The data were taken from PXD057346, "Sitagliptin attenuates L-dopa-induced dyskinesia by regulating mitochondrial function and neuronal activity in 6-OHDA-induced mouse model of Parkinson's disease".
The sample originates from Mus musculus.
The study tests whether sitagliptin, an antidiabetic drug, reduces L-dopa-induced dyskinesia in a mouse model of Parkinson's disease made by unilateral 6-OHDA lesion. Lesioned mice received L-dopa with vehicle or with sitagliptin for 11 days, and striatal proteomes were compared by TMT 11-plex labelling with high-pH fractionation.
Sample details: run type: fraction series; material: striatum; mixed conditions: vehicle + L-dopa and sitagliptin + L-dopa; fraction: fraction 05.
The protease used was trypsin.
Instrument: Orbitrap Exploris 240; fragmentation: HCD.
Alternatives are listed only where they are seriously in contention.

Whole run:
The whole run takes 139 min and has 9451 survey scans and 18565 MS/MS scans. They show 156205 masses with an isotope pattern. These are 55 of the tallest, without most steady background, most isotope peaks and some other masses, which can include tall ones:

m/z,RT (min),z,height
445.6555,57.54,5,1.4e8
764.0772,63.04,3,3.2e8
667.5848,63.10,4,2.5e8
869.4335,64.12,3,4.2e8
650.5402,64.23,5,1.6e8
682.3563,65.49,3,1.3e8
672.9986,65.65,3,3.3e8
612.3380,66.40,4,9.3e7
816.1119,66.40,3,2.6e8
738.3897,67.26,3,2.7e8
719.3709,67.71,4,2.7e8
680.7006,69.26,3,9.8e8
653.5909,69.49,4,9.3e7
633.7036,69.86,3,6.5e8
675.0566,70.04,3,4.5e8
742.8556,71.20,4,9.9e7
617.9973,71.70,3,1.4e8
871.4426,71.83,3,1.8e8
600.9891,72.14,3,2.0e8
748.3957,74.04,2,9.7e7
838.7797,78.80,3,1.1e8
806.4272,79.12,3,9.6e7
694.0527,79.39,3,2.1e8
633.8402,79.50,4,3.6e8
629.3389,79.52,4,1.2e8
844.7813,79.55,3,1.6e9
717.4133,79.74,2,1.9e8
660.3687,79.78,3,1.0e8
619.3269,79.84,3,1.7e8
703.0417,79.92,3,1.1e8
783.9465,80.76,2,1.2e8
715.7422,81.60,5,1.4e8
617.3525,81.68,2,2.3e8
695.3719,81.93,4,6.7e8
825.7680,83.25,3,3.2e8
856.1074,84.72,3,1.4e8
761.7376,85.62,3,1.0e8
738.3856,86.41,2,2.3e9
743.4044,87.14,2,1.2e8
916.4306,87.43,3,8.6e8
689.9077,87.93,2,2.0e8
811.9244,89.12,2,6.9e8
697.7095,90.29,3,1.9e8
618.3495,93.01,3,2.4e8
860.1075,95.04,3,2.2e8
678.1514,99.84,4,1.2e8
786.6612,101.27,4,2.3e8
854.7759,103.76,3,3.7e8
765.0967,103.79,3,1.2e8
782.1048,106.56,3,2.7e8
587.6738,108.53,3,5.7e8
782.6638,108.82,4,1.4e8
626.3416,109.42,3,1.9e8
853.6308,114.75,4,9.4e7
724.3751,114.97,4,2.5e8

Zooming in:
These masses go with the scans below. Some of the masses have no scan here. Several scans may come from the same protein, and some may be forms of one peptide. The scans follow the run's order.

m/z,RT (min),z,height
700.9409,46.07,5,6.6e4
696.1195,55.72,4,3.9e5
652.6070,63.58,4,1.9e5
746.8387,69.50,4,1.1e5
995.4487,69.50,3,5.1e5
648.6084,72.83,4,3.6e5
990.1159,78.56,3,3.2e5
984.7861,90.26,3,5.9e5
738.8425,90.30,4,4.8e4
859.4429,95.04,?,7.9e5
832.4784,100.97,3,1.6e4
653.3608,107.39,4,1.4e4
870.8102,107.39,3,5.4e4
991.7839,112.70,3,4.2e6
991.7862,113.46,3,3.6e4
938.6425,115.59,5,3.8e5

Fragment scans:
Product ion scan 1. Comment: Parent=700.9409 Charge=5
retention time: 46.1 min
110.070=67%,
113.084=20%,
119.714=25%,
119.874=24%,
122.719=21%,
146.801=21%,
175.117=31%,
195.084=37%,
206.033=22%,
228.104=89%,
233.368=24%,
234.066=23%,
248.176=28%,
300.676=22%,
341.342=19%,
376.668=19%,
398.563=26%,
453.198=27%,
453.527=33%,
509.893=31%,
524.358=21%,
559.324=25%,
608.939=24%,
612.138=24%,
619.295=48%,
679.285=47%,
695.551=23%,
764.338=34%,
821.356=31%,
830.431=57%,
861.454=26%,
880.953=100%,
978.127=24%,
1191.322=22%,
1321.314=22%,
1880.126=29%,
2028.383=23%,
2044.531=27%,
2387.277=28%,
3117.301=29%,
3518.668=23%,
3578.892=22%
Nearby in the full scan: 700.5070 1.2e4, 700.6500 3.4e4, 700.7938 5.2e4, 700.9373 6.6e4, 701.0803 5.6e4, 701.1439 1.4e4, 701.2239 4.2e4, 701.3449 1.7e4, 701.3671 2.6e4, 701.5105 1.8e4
Putative peptide: HGGPADEERHVGDLGNVTAGK[TMT6plex]DGVANVSIEDR
Reliability: 0.90
Next best: none found
Interpreted peaks: imm. H at 110.070, y1 at 175.117, b2 at 195.084, b13+++ at 453.198, b15+++ at 509.893, y5 at 619.295, b13++ at 679.285, b15++ at 764.338, b16++ at 821.356, y14++ at 830.431, y15++ at 880.953

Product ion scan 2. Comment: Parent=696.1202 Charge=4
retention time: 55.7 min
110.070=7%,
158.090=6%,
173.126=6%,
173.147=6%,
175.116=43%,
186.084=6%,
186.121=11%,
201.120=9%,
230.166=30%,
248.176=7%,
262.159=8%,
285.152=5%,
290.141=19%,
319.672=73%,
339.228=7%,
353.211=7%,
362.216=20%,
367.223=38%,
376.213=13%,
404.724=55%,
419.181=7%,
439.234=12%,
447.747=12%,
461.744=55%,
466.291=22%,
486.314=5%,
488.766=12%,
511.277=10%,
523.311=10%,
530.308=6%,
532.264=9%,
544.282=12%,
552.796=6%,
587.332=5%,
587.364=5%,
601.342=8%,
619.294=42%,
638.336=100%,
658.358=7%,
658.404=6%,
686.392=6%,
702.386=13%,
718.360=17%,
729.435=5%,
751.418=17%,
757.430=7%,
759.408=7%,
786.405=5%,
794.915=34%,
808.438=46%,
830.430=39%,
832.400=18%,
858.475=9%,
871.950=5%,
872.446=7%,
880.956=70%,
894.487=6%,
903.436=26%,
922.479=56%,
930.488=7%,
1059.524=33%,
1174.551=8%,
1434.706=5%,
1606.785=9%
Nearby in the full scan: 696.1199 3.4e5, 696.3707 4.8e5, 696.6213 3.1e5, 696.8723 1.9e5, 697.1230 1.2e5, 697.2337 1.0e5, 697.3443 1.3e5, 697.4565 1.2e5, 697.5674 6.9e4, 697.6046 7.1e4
Against scan 1, the neutral mass is about 719.22 Da lighter. Recurring here: that scan's y1, y5, y14++ and y15++. Shifted by that mass, divided by the ion's charge: that scan's b13++ to 319.672 (b4++ here), b15++ to 404.724 (b6++ here), b16++ to 461.744 (b7++ here).
Putative peptide: [TMT6plex]-HVGDLGNVTAGK[TMT6plex]DGVANVSIEDR
Reliability: 0.99
Next best: none found
Interpreted peaks: imm. H at 110.070, y1-NH3 at 158.090, VT-CO internal at 173.126, y1 at 175.116, AN internal at 186.084, VT internal at 201.120, cleaved tag at 230.166, b3++ at 262.159, LGN internal at 285.152, y2 at 290.141, b4++ at 319.672, a1 at 339.228, b1 at 367.223, b5++ at 376.213, b6++ at 404.724, y3 at 419.181, b7++ at 461.744, b2 at 466.291, AGK[TMT6plex] internal at 486.314, b8++ at 511.277, b3 at 523.311, GK[TMT6plex]D internal at 530.308, y4 at 532.264, b9-H2O++ at 552.796, TAGK[TMT6plex] internal at 587.364, AGK[TMT6plex]D internal at 601.342, y5 at 619.294, b4 at 638.336, y6 at 718.360, b5 at 751.418, y13-NH3++ at 786.405, y13++ at 794.915, b6 at 808.438, y14++ at 830.430, y7 at 832.400, y15-H2O++ at 871.950, y15-NH3++ at 872.446, y15++ at 880.956, a7 at 894.487, y8 at 903.436, b7 at 922.479, y16++ at 930.488, y10 at 1059.524, y11 at 1174.551

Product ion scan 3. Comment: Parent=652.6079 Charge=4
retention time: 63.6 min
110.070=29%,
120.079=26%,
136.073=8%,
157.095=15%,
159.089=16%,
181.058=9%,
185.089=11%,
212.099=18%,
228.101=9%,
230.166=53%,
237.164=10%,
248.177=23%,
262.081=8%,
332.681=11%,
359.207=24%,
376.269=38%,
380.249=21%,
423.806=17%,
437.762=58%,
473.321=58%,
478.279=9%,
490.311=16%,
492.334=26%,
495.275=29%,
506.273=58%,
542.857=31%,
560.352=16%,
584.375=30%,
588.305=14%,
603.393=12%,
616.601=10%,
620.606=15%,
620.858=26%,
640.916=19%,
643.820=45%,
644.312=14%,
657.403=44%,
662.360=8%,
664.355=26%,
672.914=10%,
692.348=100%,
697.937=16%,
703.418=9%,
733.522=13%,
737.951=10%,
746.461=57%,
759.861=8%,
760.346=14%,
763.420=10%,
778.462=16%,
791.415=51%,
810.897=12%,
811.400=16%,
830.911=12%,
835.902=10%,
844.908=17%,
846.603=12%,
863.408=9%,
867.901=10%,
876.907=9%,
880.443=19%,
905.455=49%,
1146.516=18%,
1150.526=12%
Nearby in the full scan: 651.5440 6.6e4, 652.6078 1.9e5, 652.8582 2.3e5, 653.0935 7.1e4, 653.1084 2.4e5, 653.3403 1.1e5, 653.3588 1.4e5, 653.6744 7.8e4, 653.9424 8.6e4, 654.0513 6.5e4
Putative peptide: [TMT6plex]-EFWVNM[Oxidation]PNLM[Oxidation]THLK[TMT6plex]K[TMT6plex]
Reliability: 0.99
Next best: none found
Interpreted peaks: imm. H at 110.070, imm. F at 120.079, imm. W at 159.089, cleaved tag at 230.166, b1 at 359.207, y1 at 376.269, y3++ at 423.806, a2 at 478.279, y4++ at 492.334, b2 at 506.273, y5++ at 542.857, y7-CH4SO++ at 640.916, a3 at 664.355, y7++ at 672.914, b3 at 692.348, y2 at 733.522, y9-CH4SO++ at 746.461, a4 at 763.420, y9++ at 778.462, b4 at 791.415, y3 at 846.603, b5 at 905.455

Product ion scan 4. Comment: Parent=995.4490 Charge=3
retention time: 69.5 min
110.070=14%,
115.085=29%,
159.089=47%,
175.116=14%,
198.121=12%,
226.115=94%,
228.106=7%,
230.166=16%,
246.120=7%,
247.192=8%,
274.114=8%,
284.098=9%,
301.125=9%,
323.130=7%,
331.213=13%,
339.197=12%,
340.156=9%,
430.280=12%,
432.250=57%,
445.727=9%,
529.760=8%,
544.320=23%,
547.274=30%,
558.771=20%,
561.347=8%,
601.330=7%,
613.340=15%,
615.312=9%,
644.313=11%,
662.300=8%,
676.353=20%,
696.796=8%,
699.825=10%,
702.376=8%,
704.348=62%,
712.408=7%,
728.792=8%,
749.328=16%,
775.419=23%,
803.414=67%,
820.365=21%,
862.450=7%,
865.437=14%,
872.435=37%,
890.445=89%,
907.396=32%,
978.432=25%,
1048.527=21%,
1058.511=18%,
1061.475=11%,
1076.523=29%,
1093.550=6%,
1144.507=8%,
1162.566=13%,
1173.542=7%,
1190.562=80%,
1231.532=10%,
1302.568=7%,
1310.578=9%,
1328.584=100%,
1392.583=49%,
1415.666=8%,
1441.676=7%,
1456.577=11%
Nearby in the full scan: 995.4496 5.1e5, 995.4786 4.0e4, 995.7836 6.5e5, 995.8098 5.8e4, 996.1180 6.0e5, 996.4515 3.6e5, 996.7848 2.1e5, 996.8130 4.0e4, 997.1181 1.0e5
Putative peptide: [TMT6plex]-TVNC[Carbamidomethyl]VSWNPQIPSM[Oxidation]M[Oxidation]ASASDDGTVR
Reliability: 0.99
Next best: none found
Interpreted peaks: imm. W at 159.089, y1 at 175.116, PQ-CO internal at 198.121, PQ internal at 226.115, cleaved tag at 230.166, SW-CO internal at 246.120, SW internal at 274.114, WN internal at 301.125, b1 at 331.213, PQI internal at 339.197, NPQ internal at 340.156, b2 at 430.280, y4 at 432.250, b3 at 544.320, y5 at 547.274, y6 at 662.300, a4 at 676.353, y14-CH4SO++ at 696.796, b4 at 704.348, y14++ at 728.792, y7 at 749.328, a5 at 775.419, b5 at 803.414, y8 at 820.365, a6 at 862.450, b6-H2O at 872.435, b6 at 890.445, y9 at 907.396, y10 at 978.432, a7 at 1048.527, b7-H2O at 1058.511, b7 at 1076.523, a8 at 1162.566, b8-NH3 at 1173.542, b8 at 1190.562, y14-CH4SO at 1392.583, b10 at 1415.666, y14 at 1456.577

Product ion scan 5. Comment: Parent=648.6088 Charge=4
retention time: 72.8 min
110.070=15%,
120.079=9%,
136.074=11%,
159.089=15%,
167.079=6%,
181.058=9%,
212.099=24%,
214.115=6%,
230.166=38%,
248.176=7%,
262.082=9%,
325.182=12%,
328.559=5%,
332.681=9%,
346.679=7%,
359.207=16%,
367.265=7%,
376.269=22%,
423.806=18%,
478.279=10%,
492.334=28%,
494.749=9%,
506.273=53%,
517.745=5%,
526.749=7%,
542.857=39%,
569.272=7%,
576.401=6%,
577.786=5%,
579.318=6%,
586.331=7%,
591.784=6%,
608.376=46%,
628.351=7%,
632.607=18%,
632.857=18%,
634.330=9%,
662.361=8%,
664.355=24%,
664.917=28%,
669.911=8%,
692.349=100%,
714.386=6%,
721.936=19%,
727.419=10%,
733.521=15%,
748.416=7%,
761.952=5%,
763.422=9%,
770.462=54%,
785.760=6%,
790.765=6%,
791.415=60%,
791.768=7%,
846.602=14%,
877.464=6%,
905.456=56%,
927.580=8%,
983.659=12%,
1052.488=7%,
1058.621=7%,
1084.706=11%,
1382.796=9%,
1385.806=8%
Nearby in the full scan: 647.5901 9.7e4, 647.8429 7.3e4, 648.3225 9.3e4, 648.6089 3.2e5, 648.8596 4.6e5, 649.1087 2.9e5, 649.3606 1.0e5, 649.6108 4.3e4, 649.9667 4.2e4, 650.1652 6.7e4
Against scan 3, the neutral mass is about 16.00 Da lighter. Shared peaks include scan 3's b4, b5, y1, y2, y3, y3++, y4++ and y5++. Moved by the same mass, divided by the ion's charge: scan 3's y7++ to 664.917, y9++ to 770.462.
Putative peptide: [TMT6plex]-EFWVNM[Oxidation]PNLMTHLK[TMT6plex]K[TMT6plex]
Reliability: 0.99
Next best: none found
Interpreted peaks: imm. H at 110.070, imm. F at 120.079, imm. W at 159.089, PN internal at 212.099, VN internal at 214.115, cleaved tag at 230.166, NM[Oxidation] internal at 262.082, PNL internal at 325.182, y4+++ at 328.559, b1 at 359.207, y2++ at 367.265, y1 at 376.269, y3++ at 423.806, a2 at 478.279, y4++ at 492.334, b2 at 506.273, y5++ at 542.857, y6++ at 608.376, precursor-CH4SO++++ at 632.607, precursor-CH4SO++++ M+1 at 632.857, a3 at 664.355, y7++ at 664.917, b3 at 692.349, y8++ at 721.936, y2 at 733.521, y9-NH3++ at 761.952, a4 at 763.422, y9++ at 770.462, b4 at 791.415, y3 at 846.602, a5 at 877.464, b5 at 905.456, y4 at 983.659, b6 at 1052.488, y5 at 1084.706

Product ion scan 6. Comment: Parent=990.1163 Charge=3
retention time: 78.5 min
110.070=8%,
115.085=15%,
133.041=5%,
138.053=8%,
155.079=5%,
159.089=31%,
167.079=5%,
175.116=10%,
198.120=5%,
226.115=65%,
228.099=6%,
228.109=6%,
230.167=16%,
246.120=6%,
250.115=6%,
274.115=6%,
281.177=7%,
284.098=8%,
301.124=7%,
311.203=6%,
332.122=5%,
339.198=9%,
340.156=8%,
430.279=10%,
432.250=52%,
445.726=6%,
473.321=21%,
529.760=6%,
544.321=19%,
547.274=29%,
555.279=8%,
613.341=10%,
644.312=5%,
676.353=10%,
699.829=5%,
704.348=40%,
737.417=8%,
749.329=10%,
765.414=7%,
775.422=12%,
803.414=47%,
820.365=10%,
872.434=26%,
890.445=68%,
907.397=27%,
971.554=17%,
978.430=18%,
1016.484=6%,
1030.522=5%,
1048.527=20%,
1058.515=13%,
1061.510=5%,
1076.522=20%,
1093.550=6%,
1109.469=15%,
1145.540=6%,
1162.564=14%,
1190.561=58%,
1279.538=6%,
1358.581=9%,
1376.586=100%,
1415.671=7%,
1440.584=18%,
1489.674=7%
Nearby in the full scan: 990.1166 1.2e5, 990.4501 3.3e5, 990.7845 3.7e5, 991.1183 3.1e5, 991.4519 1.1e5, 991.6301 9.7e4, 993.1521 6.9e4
Relative to scan 4, this peptide measures about 16.00 Da lighter. Recurring here: that scan's b10, y1, y4, y5, y7, y8, y9 and y10. Shifted by that mass: that scan's y14 to 1440.584.
Putative peptide: [TMT6plex]-TVNC[Carbamidomethyl]VSWNPQIPSM[Oxidation]MASASDDGTVR
Reliability: 0.95
Next best: none found
Interpreted peaks: imm. C(cam) at 133.041, imm. W at 159.089, y1 at 175.116, PQ-CO internal at 198.120, PQ internal at 226.115, cleaved tag at 230.167, SW-CO internal at 246.120, SW internal at 274.115, WN internal at 301.124, PSM[Oxidation] internal at 332.122, PQI internal at 339.198, NPQ internal at 340.156, b2 at 430.279, y4 at 432.250, b3 at 544.321, y5 at 547.274, a4 at 676.353, b4 at 704.348, y7 at 749.329, a5 at 775.422, b5 at 803.414, y8 at 820.365, b6-H2O at 872.434, b6 at 890.445, y9 at 907.397, y10 at 978.430, a7 at 1048.527, b7-H2O at 1058.515, b7 at 1076.522, y11 at 1109.469, a8 at 1162.564, b8 at 1190.561, y13-CH4SO at 1279.538, y14-CH4SO at 1376.586, b10 at 1415.671, y14 at 1440.584, y15-CH4SO at 1489.674

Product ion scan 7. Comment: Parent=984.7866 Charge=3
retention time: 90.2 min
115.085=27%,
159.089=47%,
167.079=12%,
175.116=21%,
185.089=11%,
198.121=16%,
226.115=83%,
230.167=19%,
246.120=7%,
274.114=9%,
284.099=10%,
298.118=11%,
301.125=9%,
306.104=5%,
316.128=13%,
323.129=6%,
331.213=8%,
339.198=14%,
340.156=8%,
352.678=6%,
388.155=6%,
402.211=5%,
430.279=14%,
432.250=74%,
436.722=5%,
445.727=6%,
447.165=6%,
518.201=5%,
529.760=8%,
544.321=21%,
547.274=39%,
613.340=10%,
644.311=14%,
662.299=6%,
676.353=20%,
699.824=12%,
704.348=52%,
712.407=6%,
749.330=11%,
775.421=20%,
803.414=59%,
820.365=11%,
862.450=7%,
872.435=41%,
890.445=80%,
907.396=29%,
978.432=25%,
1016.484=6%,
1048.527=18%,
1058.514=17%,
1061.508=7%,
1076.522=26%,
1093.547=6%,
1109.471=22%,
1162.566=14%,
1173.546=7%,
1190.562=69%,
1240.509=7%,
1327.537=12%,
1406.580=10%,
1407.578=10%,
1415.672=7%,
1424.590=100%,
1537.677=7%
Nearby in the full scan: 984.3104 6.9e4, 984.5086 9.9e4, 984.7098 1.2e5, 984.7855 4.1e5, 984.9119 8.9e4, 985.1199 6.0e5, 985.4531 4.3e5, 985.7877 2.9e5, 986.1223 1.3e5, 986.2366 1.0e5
Against scan 6, the neutral mass is about 15.99 Da lighter. The peaks in common include scan 6's y1, y4, y5, y7, y8, y9, y10 and y11. Moved by the same mass: that scan's y14 to 1424.590.
Putative peptide: [TMT6plex]-TVNC[Carbamidomethyl]VSWNPQIPSMMASASDDGTVR
Reliability: 0.99
Next best: none found
Interpreted peaks: imm. W at 159.089, PS-H2O internal at 167.079, y1 at 175.116, PS internal at 185.089, PQ-CO internal at 198.121, PQ internal at 226.115, cleaved tag at 230.167, SW-CO internal at 246.120, SW internal at 274.114, PSM-H2O internal at 298.118, WN internal at 301.125, PSM internal at 316.128, b1 at 331.213, PQI internal at 339.198, NPQ internal at 340.156, SWN internal at 388.155, b2 at 430.279, y4 at 432.250, PSMM internal at 447.165, PSMMA internal at 518.201, b3 at 544.321, y5 at 547.274, y6 at 662.299, a4 at 676.353, b4 at 704.348, y7 at 749.330, a5 at 775.421, b5 at 803.414, y8 at 820.365, a6 at 862.450, b6-H2O at 872.435, b6 at 890.445, y9 at 907.396, y10 at 978.432, a7 at 1048.527, b7-H2O at 1058.514, b7 at 1076.522, y11 at 1109.471, a8 at 1162.566, b8-NH3 at 1173.546, b8 at 1190.562, y12 at 1240.509, y13 at 1327.537, y14-H2O at 1406.580, y14-H2O M+1 at 1407.578, b10 at 1415.672, y14 at 1424.590, y15 at 1537.677

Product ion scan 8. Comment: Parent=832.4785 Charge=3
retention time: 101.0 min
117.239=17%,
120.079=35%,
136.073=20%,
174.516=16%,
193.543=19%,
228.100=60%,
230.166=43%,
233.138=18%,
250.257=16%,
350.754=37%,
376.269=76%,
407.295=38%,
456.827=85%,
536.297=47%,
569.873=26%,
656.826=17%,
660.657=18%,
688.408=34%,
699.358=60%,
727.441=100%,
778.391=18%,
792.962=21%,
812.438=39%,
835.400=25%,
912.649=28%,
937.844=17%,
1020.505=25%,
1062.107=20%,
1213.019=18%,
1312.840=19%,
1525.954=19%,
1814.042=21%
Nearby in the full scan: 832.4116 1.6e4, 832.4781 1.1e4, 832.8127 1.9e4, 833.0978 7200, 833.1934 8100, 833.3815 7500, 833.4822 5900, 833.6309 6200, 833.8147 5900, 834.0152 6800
Putative peptide: [TMT6plex]-LK[TMT6plex]LVPELSDMVIYC[Carbamidomethyl]K[TMT6plex]
Reliability: 0.99
Next best: none found
Interpreted peaks: imm. Y at 136.073, cleaved tag at 230.166, b2++ at 350.754, y1 at 376.269, b3++ at 407.295, b4++ at 456.827, y2 at 536.297, b6++ at 569.873, y3 at 699.358, b9++ at 727.441, b10++ at 792.962, y4 at 812.438, b4 at 912.649

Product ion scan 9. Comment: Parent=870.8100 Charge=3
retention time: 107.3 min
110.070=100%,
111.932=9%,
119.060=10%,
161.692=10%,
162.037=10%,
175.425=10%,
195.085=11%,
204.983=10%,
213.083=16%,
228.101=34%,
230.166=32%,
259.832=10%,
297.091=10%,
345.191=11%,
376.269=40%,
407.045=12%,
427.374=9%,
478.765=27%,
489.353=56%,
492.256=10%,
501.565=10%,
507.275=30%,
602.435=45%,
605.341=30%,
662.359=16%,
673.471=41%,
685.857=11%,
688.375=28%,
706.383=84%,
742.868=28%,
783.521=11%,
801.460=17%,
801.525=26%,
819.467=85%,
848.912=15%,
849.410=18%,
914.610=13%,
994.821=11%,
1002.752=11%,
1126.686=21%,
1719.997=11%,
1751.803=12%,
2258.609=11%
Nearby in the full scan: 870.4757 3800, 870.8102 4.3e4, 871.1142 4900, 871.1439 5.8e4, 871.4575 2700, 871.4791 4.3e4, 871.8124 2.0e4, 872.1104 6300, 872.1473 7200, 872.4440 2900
Putative peptide: [TMT6plex]-DFLTLHGLQDDPDLQALLK[TMT6plex]
Reliability: 0.99
Next best: none found
Interpreted peaks: imm. H at 110.070, HG internal at 195.085, DP internal at 213.083, cleaved tag at 230.166, b1 at 345.191, y1 at 376.269, b6++ at 478.765, y2 at 489.353, b2 at 492.256, b7++ at 507.275, y3 at 602.435, b3 at 605.341, y4 at 673.471, b4-H2O at 688.375, b4 at 706.383, b11++ at 742.868, b5-H2O at 801.460, y5 at 801.525, b5 at 819.467, b13++ at 848.912, b13++ M+1 at 849.410, y6 at 914.610, y8 at 1126.686

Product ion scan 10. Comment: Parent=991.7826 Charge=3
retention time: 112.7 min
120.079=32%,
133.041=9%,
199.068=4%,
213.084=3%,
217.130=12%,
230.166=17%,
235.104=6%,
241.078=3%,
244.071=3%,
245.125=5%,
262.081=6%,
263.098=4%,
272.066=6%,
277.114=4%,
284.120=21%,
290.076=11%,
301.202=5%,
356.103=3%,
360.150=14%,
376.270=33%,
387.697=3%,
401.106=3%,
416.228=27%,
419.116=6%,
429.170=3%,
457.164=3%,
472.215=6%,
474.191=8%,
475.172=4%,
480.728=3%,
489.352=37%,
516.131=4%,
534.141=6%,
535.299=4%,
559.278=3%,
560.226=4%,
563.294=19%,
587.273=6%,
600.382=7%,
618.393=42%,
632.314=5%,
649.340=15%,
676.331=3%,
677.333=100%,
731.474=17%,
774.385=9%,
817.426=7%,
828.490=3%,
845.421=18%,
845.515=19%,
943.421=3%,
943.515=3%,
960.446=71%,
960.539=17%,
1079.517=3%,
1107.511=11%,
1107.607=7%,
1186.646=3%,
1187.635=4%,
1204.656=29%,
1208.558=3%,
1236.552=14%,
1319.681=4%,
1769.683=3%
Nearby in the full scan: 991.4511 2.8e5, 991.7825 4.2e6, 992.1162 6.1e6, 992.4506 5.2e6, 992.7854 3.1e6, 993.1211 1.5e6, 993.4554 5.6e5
Putative peptide: [TMT6plex]-ADFNPADFEC[Carbamidomethyl]EEDPFDNLELK[TMT6plex]
Reliability: 0.99
Next best: none found
Interpreted peaks: imm. F at 120.079, imm. C(cam) at 133.041, DP internal at 213.084, PF-CO internal at 217.130, cleaved tag at 230.166, DF-CO internal at 235.104, PF internal at 245.125, EC[Carbamidomethyl]-CO internal at 262.081, DF internal at 263.098, EC[Carbamidomethyl]-H2O internal at 272.066, FE internal at 277.114, PAD internal at 284.120, EC[Carbamidomethyl] internal at 290.076, b1 at 301.202, DPF internal at 360.150, y1 at 376.270, EC[Carbamidomethyl]E-H2O internal at 401.106, b2 at 416.228, EC[Carbamidomethyl]E internal at 419.116, DFNP internal at 474.191, DPFD internal at 475.172, y2 at 489.352, C[Carbamidomethyl]EED internal at 534.141, a3 at 535.299, PADFE internal at 560.226, b3 at 563.294, PFDNL internal at 587.273, y3-H2O at 600.382, y3 at 618.393, a4 at 649.340, b4 at 677.333, y4 at 731.474, b5 at 774.385, a6 at 817.426, y5-NH3 at 828.490, b6 at 845.421, y5 at 845.515, b7-NH3 at 943.421, y6-NH3 at 943.515, b7 at 960.446, y6 at 960.539, a8 at 1079.517, b8 at 1107.511, y7 at 1107.607, y8-H2O at 1186.646, y8-NH3 at 1187.635, y8 at 1204.656, a9 at 1208.558, b9 at 1236.552, y9 at 1319.681, b13 at 1769.683

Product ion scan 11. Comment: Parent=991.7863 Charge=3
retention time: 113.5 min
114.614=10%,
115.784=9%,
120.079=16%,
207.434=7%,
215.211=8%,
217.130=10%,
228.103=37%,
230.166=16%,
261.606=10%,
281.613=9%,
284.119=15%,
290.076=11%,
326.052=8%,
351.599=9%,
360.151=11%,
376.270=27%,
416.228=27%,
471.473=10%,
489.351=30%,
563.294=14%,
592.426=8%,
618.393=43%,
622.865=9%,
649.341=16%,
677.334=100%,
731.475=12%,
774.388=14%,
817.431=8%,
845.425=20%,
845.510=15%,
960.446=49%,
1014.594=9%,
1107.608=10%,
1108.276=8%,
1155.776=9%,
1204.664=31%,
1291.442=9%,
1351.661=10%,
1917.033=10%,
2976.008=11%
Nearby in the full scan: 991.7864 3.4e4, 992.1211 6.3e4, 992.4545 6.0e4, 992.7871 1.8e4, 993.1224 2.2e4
The same precursor as scan 10. Shared peaks include that scan's b7, y1, y2, y3, y4, y5, y7 and y8.
Putative peptide: [TMT6plex]-ADFNPADFEC[Carbamidomethyl]EEDPFDNLELK[TMT6plex]
Reliability: 0.99
Next best: none found
Interpreted peaks: imm. F at 120.079, cleaved tag at 230.166, PAD internal at 284.119, EC[Carbamidomethyl] internal at 290.076, DPF internal at 360.151, y1 at 376.270, b2 at 416.228, y2 at 489.351, b3 at 563.294, y3 at 618.393, a4 at 649.341, b4 at 677.334, y4 at 731.475, b5 at 774.388, a6 at 817.431, b6 at 845.425, y5 at 845.510, b7 at 960.446, y7 at 1107.608, y8 at 1204.664

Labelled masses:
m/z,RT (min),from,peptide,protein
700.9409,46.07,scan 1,HGGPADEERHVGDLGNVTAGK[TMT6plex]DGVANVSIEDR,Sod1
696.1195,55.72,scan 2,[TMT6plex]-HVGDLGNVTAGK[TMT6plex]DGVANVSIEDR,Sod1
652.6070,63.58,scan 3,[TMT6plex]-EFWVNM[Oxidation]PNLM[Oxidation]THLK[TMT6plex]K[TMT6plex],Sgip1
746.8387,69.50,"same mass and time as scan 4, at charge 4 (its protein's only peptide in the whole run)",[TMT6plex]-TVNC[Carbamidomethyl]VSWNPQIPSM[Oxidation]M[Oxidation]ASASDDGTVR,Wdr26 (rests on one peptide)
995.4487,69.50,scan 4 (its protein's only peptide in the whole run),[TMT6plex]-TVNC[Carbamidomethyl]VSWNPQIPSM[Oxidation]M[Oxidation]ASASDDGTVR,Wdr26 (rests on one peptide)
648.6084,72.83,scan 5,[TMT6plex]-EFWVNM[Oxidation]PNLMTHLK[TMT6plex]K[TMT6plex],Sgip1
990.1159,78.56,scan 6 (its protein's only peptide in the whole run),[TMT6plex]-TVNC[Carbamidomethyl]VSWNPQIPSM[Oxidation]MASASDDGTVR,Wdr26 (rests on one peptide)
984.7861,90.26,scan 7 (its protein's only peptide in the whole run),[TMT6plex]-TVNC[Carbamidomethyl]VSWNPQIPSMMASASDDGTVR,Wdr26 (rests on one peptide)
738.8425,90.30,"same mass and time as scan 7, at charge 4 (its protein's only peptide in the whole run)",[TMT6plex]-TVNC[Carbamidomethyl]VSWNPQIPSMMASASDDGTVR,Wdr26 (rests on one peptide)
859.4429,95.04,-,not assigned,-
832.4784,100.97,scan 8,[TMT6plex]-LK[TMT6plex]LVPELSDMVIYC[Carbamidomethyl]K[TMT6plex],Plcd1
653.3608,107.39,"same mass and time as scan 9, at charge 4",[TMT6plex]-DFLTLHGLQDDPDLQALLK[TMT6plex],Plcd1
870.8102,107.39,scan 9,[TMT6plex]-DFLTLHGLQDDPDLQALLK[TMT6plex],Plcd1
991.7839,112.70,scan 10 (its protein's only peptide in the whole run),[TMT6plex]-ADFNPADFEC[Carbamidomethyl]EEDPFDNLELK[TMT6plex],Ubap1 (rests on one peptide)
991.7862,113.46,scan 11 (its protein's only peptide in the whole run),[TMT6plex]-ADFNPADFEC[Carbamidomethyl]EEDPFDNLELK[TMT6plex],Ubap1 (rests on one peptide)
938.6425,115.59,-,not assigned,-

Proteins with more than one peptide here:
- Scans 1 and 2: 2 peptides of Superoxide dismutase [Cu-Zn] (Sod1, P08228). These scans cover residues 72-103 of its 154 residues.
- Scans 8 and 9: 2 peptides of 1-phosphatidylinositol 4,5-bisphosphate phosphodiesterase delta-1 (Plcd1, Q8R3B1). These scans cover residues 6-24 and 486-500 of its 756 residues.